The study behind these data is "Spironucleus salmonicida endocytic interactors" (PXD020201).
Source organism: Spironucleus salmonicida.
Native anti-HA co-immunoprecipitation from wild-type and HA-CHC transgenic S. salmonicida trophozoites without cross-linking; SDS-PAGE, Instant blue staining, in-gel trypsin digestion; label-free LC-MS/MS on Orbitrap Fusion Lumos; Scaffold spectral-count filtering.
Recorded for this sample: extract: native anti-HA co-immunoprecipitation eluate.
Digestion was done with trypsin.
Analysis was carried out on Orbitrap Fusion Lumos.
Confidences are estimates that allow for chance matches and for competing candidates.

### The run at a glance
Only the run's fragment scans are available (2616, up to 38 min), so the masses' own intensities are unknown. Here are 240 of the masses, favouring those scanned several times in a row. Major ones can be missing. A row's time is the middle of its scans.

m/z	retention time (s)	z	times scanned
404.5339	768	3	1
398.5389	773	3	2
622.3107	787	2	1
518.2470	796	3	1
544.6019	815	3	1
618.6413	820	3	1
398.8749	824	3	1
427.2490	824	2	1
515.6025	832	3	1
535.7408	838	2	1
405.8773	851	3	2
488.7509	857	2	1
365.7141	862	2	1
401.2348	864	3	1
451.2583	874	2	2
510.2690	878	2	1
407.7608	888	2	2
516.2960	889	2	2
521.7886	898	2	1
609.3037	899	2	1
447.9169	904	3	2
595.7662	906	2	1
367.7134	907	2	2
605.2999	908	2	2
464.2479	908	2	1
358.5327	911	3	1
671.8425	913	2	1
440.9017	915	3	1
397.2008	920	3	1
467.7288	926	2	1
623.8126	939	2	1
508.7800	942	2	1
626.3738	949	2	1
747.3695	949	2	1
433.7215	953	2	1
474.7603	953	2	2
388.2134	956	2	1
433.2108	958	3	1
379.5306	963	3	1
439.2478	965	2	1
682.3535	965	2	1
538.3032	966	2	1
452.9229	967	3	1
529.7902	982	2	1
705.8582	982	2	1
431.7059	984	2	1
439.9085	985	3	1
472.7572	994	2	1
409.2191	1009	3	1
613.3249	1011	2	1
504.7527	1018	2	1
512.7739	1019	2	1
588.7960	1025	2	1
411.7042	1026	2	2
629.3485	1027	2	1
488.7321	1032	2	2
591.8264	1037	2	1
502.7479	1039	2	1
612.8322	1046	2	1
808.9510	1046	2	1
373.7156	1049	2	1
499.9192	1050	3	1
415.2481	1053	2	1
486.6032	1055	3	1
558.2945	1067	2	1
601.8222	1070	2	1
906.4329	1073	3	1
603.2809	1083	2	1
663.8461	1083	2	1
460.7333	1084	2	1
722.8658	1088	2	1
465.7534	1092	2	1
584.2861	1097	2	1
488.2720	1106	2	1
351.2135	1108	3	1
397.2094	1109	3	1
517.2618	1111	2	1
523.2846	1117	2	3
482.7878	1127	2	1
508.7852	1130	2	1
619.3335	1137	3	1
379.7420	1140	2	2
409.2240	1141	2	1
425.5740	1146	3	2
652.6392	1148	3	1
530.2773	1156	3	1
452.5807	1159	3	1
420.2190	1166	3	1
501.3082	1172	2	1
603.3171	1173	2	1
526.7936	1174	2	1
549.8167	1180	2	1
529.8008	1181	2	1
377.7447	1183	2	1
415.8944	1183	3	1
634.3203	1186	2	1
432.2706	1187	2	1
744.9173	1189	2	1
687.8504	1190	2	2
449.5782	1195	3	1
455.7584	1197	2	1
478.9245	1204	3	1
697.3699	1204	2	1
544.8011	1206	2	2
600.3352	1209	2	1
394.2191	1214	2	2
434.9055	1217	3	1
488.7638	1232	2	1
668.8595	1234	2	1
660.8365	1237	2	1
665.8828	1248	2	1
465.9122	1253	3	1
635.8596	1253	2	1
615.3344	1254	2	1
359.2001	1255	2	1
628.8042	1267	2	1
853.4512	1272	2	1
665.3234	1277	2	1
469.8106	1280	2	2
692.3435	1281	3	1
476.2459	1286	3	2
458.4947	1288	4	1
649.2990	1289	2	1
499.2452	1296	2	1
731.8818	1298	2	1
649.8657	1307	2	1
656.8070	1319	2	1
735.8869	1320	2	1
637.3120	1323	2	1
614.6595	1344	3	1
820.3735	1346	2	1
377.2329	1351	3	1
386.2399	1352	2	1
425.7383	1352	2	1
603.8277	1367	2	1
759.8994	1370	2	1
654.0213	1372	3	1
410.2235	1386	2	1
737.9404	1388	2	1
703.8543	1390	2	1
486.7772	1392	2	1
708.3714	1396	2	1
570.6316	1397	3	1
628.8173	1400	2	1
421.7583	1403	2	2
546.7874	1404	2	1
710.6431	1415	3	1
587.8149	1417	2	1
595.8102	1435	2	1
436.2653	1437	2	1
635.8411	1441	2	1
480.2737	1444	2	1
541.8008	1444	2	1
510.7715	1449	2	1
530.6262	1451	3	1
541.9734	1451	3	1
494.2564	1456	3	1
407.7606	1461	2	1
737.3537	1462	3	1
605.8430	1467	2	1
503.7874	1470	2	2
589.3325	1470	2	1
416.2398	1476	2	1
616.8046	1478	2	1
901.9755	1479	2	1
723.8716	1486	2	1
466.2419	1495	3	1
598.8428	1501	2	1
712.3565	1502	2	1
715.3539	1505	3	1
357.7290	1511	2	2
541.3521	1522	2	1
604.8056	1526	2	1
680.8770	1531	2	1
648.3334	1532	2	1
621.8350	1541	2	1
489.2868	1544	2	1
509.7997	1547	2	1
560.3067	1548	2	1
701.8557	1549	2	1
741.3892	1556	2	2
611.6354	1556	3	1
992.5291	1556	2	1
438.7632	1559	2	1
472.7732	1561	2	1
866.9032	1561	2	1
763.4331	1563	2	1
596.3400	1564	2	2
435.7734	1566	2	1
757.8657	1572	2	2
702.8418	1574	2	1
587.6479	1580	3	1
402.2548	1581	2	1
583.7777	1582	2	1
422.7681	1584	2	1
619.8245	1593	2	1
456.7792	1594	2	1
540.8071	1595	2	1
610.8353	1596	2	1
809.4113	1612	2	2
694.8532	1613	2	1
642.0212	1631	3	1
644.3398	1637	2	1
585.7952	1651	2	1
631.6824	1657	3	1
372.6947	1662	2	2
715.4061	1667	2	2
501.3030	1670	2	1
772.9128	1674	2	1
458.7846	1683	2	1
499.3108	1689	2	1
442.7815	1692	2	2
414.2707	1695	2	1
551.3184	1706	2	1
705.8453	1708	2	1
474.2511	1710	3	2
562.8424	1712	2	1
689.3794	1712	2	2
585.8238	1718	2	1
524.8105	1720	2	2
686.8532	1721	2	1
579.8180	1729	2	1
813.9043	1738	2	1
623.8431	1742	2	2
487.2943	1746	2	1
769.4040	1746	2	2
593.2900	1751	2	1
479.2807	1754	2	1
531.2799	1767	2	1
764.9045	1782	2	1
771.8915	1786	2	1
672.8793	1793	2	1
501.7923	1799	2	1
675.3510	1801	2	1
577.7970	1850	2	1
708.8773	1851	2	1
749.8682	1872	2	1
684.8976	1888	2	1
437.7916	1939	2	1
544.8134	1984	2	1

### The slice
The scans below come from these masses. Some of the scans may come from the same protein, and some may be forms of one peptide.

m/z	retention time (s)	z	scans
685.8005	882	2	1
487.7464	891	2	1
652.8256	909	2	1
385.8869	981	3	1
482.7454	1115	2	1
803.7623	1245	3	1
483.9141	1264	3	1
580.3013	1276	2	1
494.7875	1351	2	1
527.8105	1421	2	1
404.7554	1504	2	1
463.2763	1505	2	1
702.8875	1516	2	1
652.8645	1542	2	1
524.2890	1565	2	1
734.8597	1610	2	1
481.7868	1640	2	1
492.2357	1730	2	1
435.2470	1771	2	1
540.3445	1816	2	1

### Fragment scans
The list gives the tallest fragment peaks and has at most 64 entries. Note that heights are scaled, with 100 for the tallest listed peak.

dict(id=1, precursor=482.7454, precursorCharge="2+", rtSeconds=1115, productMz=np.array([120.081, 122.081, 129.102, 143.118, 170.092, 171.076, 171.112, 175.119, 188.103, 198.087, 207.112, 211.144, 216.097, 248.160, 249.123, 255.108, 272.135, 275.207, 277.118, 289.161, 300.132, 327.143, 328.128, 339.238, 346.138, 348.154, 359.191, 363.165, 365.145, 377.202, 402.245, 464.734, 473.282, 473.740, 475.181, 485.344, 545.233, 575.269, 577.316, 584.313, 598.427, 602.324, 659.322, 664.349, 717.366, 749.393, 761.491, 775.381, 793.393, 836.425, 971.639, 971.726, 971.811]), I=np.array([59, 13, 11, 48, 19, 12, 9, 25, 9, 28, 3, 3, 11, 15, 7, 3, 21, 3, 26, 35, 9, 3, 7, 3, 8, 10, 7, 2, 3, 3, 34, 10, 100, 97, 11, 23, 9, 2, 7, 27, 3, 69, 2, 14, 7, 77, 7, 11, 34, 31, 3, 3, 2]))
Best hit: QSFEAINR, confident, 99%
Protein: GTP-binding protein (SS50377_18485, V6LN87)
Ion assignments:
mz,ion
120.081,immonium F
175.119,y1
188.103,a2
198.087,b2-H2O
216.097,b2
249.123,internal FE-CO
272.135,y2-NH3
277.118,internal FE
289.161,y2
346.138,b3-NH3
348.154,internal FEA
363.165,b3
402.245,y3
473.282,y4
473.740,prec-H2O²⁺
475.181,b4-NH3
545.233,b5-H2O
584.313,y5-H2O
602.324,y5
749.393,y6
836.425,y7
Probably co-isolated: NSYIPIKK, charge 2, m/z 481.79; its peaks: y2 275.207, b3 365.145, y4 485.344, y5 598.427, y6 761.491

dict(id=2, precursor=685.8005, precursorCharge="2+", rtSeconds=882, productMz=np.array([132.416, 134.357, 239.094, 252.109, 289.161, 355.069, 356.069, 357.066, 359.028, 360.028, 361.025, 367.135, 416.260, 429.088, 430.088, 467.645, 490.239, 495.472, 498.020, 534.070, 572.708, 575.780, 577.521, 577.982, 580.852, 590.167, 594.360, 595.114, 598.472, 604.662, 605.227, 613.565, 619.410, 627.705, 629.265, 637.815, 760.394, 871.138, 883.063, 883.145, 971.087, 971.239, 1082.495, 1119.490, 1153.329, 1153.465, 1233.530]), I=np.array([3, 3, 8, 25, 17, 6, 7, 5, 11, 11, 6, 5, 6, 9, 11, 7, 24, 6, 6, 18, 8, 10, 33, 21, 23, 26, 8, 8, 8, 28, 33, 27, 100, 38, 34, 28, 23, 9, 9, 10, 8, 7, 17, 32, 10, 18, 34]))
Best hit: HNDEDTENALGR, fairly confident, 90%
Protein: GTP-binding protein (SS50377_18485, V6LN87)
Ion assignments:
mz,ion
252.109,b2
367.135,b3
416.260,y4
760.394,y7
1119.490,y10
1233.530,y11

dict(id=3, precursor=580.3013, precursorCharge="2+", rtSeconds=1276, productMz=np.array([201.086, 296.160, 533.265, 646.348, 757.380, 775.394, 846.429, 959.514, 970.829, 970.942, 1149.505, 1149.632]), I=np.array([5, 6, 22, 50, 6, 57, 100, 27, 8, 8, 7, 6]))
Best hit: EAIAELEQTR, confident, 99%
Protein: GTP-binding protein (SS50377_18485, V6LN87)
Ion assignments:
mz,ion
201.086,b2
296.160,b3-H2O
533.265,y4
646.348,y5
757.380,y6-H2O
775.394,y6
846.429,y7
959.514,y8

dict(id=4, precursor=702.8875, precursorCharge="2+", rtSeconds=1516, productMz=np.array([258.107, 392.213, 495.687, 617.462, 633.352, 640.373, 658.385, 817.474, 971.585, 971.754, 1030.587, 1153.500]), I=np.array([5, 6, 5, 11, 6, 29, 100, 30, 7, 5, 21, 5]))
Best hit: SSTVNVLALQTGSK, fairly confident, 90%
Protein: GTP-binding protein (SS50377_18485, V6LN87)
Ion assignments:
mz,ion
258.107,b3-H2O
392.213,y4
633.352,y6
817.474,y8
1030.587,y10

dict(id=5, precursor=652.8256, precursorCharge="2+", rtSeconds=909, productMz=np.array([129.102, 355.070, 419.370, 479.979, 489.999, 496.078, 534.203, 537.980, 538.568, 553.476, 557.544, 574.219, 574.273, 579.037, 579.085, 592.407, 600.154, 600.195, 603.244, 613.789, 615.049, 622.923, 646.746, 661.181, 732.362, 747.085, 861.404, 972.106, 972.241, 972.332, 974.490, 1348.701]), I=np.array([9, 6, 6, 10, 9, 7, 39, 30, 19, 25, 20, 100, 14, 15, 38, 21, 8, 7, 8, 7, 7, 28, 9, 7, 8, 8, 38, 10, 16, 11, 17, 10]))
Best hit: DSKIENNESLR, fairly confident, 90%
Protein: Protein SEY1 (SS50377_24656, A0A9P8LQM3)
Ion assignments:
mz,ion
732.362,y6
861.404,y7
974.490,y8

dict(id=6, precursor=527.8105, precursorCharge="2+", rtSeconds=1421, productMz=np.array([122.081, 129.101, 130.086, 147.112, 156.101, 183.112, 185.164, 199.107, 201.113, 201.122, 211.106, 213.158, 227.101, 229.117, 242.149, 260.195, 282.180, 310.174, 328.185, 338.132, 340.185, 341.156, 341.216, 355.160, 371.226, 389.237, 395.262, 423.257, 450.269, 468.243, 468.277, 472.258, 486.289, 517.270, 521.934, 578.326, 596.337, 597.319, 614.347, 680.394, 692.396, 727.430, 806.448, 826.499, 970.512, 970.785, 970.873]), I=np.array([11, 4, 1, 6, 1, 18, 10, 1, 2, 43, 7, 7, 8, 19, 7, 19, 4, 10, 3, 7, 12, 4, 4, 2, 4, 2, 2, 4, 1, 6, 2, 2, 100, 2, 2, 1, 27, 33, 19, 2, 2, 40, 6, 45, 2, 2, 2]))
Best hit: EVVIQPELK, confident, 99%
Protein: Protein SEY1 (SS50377_24656, A0A9P8LQM3)
Ion assignments:
mz,ion
129.101,y1-H2O
130.086,y1-NH3
147.112,y1
185.164,internal VI-CO
199.107,internal PE-CO
201.122,a2
211.106,b2-H2O
213.158,internal VI
227.101,internal PE
229.117,b2
242.149,internal IQ
260.195,y2
310.174,b3-H2O
328.185,b3
340.185,internal PEL
341.216,internal VIQ
355.160,internal QPE
371.226,y3-H2O
389.237,y3
423.257,b4-H2O
468.243,internal IQPE
468.277,y4-H2O
486.289,y4
596.337,y5-H2O
597.319,y5-NH3
614.347,y5
727.430,y6
826.499,y7

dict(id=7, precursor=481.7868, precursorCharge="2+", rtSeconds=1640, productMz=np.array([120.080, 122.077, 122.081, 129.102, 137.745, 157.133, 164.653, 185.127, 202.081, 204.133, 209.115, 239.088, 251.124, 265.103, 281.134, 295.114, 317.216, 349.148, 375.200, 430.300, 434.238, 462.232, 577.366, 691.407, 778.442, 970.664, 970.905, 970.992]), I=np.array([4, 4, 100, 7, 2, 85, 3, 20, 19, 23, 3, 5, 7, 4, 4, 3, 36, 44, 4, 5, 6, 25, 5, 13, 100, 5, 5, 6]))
Best hit: AISNFIIGK, confident, 99%
Protein: Protein SEY1 (SS50377_24656, A0A9P8LQM3)
Ion assignments:
mz,ion
120.080,immonium F
129.102,y1-H2O
157.133,a2
185.127,b2
202.081,internal SN
204.133,y2
317.216,y3
349.148,internal SNF
375.200,internal NFI
430.300,y4
462.232,internal ISNF
577.366,y5
691.407,y6
778.442,y7

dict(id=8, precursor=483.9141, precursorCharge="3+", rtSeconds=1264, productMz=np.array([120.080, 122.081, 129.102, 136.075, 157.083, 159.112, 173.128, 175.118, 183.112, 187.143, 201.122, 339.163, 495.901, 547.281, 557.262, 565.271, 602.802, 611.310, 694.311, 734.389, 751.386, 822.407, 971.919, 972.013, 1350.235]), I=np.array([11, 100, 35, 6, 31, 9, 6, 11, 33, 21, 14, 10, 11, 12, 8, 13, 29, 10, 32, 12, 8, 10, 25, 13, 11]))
Best hit: EVQASLKEFQDR, confident, 98%
Protein: Protein SEY1 (SS50377_24656, A0A9P8LQM3)
Ion assignments:
mz,ion
120.080,immonium F
175.118,y1
201.122,a2
339.163,b3-H2O
547.281,y9²⁺
565.271,y4
602.802,y10-NH3²⁺
611.310,y10²⁺
694.311,y5
822.407,y6

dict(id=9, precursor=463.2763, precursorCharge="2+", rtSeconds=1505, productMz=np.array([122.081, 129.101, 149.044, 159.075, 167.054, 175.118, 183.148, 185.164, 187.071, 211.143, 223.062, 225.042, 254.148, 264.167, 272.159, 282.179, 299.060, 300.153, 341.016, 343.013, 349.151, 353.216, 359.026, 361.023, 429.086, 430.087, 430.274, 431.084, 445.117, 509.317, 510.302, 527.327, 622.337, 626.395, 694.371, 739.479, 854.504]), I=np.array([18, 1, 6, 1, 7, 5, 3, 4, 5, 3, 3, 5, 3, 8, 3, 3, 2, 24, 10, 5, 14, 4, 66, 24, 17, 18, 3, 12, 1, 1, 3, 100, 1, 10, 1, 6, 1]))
Best hit: ADLVPLAAR, confident, 99%
Protein: GTP-binding protein (SS50377_18485, V6LN87)
Ion assignments:
mz,ion
159.075,a2
175.118,y1
183.148,internal PL-CO
187.071,b2
211.143,internal PL
264.167,y5²⁺
272.159,a3
282.179,internal PLA
300.153,b3
353.216,internal PLAA
430.274,y4
510.302,y5-NH3
527.327,y5
626.395,y6
739.479,y7
854.504,y8

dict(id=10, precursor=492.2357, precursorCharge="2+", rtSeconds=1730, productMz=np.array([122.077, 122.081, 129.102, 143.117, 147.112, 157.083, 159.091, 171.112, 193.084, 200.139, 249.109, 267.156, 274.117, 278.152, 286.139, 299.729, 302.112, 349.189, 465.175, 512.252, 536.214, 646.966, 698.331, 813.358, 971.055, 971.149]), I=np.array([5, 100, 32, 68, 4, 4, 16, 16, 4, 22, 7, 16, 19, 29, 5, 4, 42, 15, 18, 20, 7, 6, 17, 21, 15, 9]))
Best hit: GLDWYAKM, confident, 99%
Protein: Rubrerythrin 1 (SS50377_11266, V6LWN8)
Ion assignments:
mz,ion
143.117,a2
159.091,immonium W
171.112,b2
278.152,y2
286.139,b3
349.189,y3
465.175,internal DWY
512.252,y4
536.214,internal DWYA
698.331,y5
813.358,y6

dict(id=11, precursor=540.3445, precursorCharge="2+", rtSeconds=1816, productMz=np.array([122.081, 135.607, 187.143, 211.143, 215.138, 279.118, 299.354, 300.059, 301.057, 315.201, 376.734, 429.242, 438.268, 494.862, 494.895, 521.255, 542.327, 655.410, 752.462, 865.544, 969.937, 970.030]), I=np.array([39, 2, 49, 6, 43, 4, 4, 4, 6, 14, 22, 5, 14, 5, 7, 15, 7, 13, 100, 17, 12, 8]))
Best hit: TIIPILNPAK, confident, 99%
Protein: DNA 3'-5' helicase (SS50377_12569, V6LUH7)
Ion assignments:
mz,ion
187.143,a2
211.143,internal IP
215.138,b2
315.201,y3
376.734,y7²⁺
429.242,y4
438.268,internal PILN
542.327,y5
655.410,y6
752.462,y7
865.544,y8

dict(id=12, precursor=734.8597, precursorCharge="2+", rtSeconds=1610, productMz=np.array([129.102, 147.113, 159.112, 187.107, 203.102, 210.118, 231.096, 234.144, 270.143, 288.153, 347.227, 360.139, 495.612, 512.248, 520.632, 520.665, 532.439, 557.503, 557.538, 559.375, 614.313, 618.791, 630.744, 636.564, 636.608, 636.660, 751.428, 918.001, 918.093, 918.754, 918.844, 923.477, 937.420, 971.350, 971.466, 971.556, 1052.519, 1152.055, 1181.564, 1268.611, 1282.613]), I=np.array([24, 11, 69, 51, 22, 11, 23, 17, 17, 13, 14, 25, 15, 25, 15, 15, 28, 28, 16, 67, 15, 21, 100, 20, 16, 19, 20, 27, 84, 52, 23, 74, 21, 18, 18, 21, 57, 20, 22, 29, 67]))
Best hit: SVTEEGDFASVLSK, confident, 99%
Protein: GTP-binding protein (SS50377_18485, V6LN87)
Ion assignments:
mz,ion
129.102,y1-H2O
147.113,y1
159.112,a2
187.107,b2
234.144,y2
270.143,b3-H2O
288.153,b3
347.227,y3
360.139,internal TEE
751.428,y7
923.477,y9
1052.519,y10
1181.564,y11
1282.613,y12

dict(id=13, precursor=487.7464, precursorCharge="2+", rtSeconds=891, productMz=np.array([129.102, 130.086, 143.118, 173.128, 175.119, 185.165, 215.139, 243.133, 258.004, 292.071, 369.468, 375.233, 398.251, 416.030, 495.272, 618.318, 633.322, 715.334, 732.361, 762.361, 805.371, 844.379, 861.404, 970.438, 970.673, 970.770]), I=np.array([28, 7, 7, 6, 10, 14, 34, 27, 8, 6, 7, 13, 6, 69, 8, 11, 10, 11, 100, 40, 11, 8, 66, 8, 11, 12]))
Best hit: IENNESLR, fairly confident, 90%
Protein: Protein SEY1 (SS50377_24656, A0A9P8LQM3)
Ion assignments:
mz,ion
175.119,y1
215.139,a2
243.133,b2
375.233,y3
618.318,y5
715.334,y6-NH3
732.361,y6
844.379,y7-NH3
861.404,y7

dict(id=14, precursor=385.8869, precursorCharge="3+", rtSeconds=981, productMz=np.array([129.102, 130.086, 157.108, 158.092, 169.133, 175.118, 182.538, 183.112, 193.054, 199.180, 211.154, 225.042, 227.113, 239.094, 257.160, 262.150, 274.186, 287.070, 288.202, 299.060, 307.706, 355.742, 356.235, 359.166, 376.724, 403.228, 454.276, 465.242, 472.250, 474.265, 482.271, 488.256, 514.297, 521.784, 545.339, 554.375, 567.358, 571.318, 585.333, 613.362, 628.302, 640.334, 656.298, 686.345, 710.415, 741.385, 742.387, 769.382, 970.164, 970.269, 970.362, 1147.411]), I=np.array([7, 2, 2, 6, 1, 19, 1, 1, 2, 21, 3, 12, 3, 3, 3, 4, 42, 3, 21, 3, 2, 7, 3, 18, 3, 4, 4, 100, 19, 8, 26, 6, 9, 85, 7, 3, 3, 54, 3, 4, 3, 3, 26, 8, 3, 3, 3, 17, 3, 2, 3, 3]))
Best hit: IISRDPAEVR, confident, 99%
Protein: Uncharacterized protein (SS50377_15182, V6LMF8)
Ion assignments:
mz,ion
157.108,y1-H2O
158.092,y1-NH3
175.118,y1
199.180,a2
257.160,y2-NH3
274.186,y2
359.166,internal SRD
403.228,y3
465.242,y8²⁺
472.250,internal ISRD
474.265,y4
521.784,y9²⁺
571.318,y5
585.333,b5
686.345,y6

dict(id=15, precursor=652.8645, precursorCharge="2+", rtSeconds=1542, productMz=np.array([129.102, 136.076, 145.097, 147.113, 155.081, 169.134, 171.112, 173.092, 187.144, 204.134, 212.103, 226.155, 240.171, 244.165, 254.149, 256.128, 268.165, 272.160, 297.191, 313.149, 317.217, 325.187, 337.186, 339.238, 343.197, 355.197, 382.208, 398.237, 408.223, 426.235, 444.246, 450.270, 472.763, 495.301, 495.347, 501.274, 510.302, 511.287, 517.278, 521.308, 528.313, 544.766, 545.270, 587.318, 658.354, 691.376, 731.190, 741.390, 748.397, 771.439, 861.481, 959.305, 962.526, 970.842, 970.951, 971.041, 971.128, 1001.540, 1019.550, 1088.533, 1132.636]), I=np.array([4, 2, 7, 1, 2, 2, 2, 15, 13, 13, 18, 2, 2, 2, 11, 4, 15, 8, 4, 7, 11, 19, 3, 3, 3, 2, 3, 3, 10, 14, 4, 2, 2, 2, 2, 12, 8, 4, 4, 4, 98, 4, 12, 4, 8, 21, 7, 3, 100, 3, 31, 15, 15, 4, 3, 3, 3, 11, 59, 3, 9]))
Best hit: ATIGTIGYPNIGK, confident, 99%
Protein: GTP-binding protein (SS50377_18485, V6LN87)
Ion assignments:
mz,ion
129.102,y1-H2O
136.076,immonium Y
145.097,a2
147.113,y1
155.081,b2-H2O
171.112,internal IG
173.092,b2
204.134,y2
212.103,internal PN
254.149,internal TIG-H2O
268.165,b3-H2O
272.160,internal TIG
317.217,y3
325.187,b4-H2O
343.197,b4
382.208,internal PNIG
426.235,b5-H2O
444.246,b5
472.763,y9-H2O²⁺
501.274,y10-H2O²⁺
511.287,y5-NH3
528.313,y5
691.376,y6
748.397,y7
861.481,y8
962.526,y9
1001.540,y10-H2O
1019.550,y10
1132.636,y11

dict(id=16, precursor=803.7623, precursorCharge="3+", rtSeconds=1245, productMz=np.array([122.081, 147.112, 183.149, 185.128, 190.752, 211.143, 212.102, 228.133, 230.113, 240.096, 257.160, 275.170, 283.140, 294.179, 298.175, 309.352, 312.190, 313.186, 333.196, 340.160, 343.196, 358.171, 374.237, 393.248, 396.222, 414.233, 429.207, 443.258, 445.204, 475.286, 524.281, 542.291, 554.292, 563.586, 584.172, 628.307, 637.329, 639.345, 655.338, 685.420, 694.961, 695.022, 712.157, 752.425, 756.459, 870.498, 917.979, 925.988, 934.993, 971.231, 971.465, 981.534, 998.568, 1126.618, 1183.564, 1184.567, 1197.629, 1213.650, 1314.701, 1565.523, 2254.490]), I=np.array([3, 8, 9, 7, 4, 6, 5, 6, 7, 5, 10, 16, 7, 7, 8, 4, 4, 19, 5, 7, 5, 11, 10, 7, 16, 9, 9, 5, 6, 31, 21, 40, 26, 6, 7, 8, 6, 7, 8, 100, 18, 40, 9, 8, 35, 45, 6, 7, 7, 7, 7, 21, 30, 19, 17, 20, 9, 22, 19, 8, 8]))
Best hit: IAQTQPISQQTSQQNAPLTVQK, confident, 99%
Protein: Kinase, AGC Akt (SS50377_17978, V6LD69)
Ion assignments:
mz,ion
147.112,y1
183.149,internal PI-CO
185.128,b2
211.143,internal PI
212.102,internal QT-H2O
228.133,internal VQ
230.113,internal QT
257.160,y2-H2O
275.170,y2
283.140,internal NAP
294.179,internal PLT-H2O
298.175,internal PIS
312.190,internal PLT
313.186,b3
340.160,internal QTQ-H2O
358.171,internal QTQ
374.237,y3
396.222,b4-H2O
414.233,b4
429.207,internal AQTQ
445.204,internal SQQT
475.286,y4
524.281,b5-H2O
542.291,b5
554.292,internal PISQQ
639.345,b6
655.338,internal PISQQT
685.420,y6
752.425,b7
756.459,y7
870.498,y8
925.988,y17-NH3²⁺
981.534,y9-NH3
998.568,y9
1126.618,y10
1213.650,y11
1314.701,y12

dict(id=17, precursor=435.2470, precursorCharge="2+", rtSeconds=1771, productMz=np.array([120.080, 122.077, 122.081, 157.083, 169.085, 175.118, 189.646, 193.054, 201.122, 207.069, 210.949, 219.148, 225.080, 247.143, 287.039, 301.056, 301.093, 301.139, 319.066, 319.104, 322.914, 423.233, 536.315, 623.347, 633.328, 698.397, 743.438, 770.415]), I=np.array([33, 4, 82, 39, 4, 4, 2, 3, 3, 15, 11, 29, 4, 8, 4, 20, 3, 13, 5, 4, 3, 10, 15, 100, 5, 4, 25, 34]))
Best hit: VFSIFTR, confident, 99%
Protein: Protein SEY1 (SS50377_24656, A0A9P8LQM3)
Ion assignments:
mz,ion
120.080,immonium F
175.118,y1
201.122,internal SI
219.148,a2
247.143,b2
423.233,y3
536.315,y4
623.347,y5
770.415,y6

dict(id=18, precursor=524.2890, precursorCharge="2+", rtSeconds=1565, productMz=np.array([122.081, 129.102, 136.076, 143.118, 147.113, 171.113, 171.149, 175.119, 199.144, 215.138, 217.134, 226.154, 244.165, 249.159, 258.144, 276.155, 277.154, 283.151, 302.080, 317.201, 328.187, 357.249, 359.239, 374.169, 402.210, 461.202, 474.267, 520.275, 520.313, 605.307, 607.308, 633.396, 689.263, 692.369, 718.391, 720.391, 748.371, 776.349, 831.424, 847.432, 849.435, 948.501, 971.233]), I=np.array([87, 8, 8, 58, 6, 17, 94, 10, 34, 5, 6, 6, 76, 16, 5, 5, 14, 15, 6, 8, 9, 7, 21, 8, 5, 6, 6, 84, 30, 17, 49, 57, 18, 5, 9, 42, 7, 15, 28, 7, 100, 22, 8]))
Best hit: VVELSPFEK, confident, 99%
Protein: GTP-binding protein (SS50377_18485, V6LN87)
Ion assignments:
mz,ion
129.102,y1-H2O
147.113,y1
171.149,a2
199.144,b2
258.144,y2-H2O
276.155,y2
328.187,b3
374.169,internal PFE
461.202,internal SPFE
520.275,y4
607.308,y5
720.391,y6
831.424,y7-H2O
849.435,y7
948.501,y8

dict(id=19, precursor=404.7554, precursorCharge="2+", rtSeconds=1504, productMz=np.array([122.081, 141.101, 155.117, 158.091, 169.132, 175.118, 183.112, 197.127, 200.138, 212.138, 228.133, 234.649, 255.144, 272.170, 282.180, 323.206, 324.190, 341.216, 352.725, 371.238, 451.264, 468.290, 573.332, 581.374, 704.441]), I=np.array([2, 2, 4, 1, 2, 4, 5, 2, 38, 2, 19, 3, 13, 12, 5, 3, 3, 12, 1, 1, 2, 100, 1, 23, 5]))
Best hit: NLIPVPR, confident, 99%
Protein: GTP-binding protein (SS50377_18485, V6LN87)
Ion assignments:
mz,ion
158.091,y1-NH3
169.132,internal PV-CO
175.118,y1
197.127,internal PV
200.138,a2
228.133,b2
234.649,y4²⁺
255.144,y2-NH3
272.170,y2
323.206,b3-H2O
324.190,b3-NH3
341.216,b3
371.238,y3
451.264,y4-NH3
468.290,y4
581.374,y5

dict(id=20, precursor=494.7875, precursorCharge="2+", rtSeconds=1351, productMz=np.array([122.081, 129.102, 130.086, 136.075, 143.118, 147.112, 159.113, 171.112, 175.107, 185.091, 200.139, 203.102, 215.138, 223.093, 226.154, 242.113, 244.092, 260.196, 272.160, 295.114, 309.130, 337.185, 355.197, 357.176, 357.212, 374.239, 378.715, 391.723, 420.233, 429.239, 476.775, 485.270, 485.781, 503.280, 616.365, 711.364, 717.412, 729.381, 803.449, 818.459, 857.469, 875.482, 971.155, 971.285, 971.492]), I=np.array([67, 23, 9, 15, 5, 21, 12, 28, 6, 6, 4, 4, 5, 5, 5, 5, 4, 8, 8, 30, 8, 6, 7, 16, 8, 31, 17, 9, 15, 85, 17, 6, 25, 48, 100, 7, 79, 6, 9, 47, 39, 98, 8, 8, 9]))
Best hit: LGTTLENLK, confident, 99%
Protein: Rubrerythrin 1 (SS50377_11266, V6LWN8)
Ion assignments:
mz,ion
129.102,y1-H2O
130.086,y1-NH3
143.118,a2
147.112,y1
171.112,b2
175.107,internal TT-CO
185.091,internal TT-H2O
203.102,internal TT
215.138,internal TL
244.092,internal EN
260.196,y2
272.160,b3
355.197,b4-H2O
357.176,internal LEN
357.212,y3-NH3
374.239,y3
429.239,y8-H2O²⁺
485.270,y4-H2O
485.781,prec-H2O²⁺
503.280,y4
616.365,y5
711.364,b7-H2O
717.412,y6
729.381,b7
818.459,y7
857.469,y8-H2O
875.482,y8

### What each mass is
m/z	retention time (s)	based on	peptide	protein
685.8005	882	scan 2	HNDEDTENALGR	GTP-binding protein (V6LN87)
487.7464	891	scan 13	IENNESLR	Protein SEY1 (A0A9P8LQM3)
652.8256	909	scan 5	DSKIENNESLR	Protein SEY1 (A0A9P8LQM3)
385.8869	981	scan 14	IISRDPAEVR	Uncharacterized protein (V6LMF8)
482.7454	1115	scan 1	QSFEAINR	GTP-binding protein (V6LN87)
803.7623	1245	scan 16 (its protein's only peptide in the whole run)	IAQTQPISQQTSQQNAPLTVQK	Kinase, AGC Akt (V6LD69) (rests on one peptide)
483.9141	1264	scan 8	EVQASLKEFQDR	Protein SEY1 (A0A9P8LQM3)
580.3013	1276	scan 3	EAIAELEQTR	GTP-binding protein (V6LN87)
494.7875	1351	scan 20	LGTTLENLK	Rubrerythrin 1 (V6LWN8)
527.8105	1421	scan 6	EVVIQPELK	Protein SEY1 (A0A9P8LQM3)
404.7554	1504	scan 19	NLIPVPR	GTP-binding protein (V6LN87)
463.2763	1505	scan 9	ADLVPLAAR	GTP-binding protein (V6LN87)
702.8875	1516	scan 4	SSTVNVLALQTGSK	GTP-binding protein (V6LN87)
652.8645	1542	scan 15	ATIGTIGYPNIGK	GTP-binding protein (V6LN87)
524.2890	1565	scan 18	VVELSPFEK	GTP-binding protein (V6LN87)
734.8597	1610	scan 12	SVTEEGDFASVLSK	GTP-binding protein (V6LN87)
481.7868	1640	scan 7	AISNFIIGK	Protein SEY1 (A0A9P8LQM3)
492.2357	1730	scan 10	GLDWYAKM	Rubrerythrin 1 (V6LWN8)
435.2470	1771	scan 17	VFSIFTR	Protein SEY1 (A0A9P8LQM3)
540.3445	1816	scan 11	TIIPILNPAK	DNA 3'-5' helicase (V6LUH7)

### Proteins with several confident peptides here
- Scans 1, 2, 3, 4, 9, 12, 15, 18 and 19: 9 peptides of GTP-binding protein (SS50377_18485, V6LN87). These scans cover residues 54-67, 136-154, 213-221, 321-328, 357-363, 426-452 and 613-624 of its 661 residues.
- Scans 5, 6, 7, 8, 13 and 17: 6 peptides of Protein SEY1 (SS50377_24656, A0A9P8LQM3). These scans cover residues 135-141, 161-171, 274-285, 604-612 and 708-716 of its 807 residues.
- Scans 10 and 20: 2 peptides of Rubrerythrin 1 (SS50377_11266, V6LWN8). These scans cover residues 103-111 and 210-217 of its 217 residues.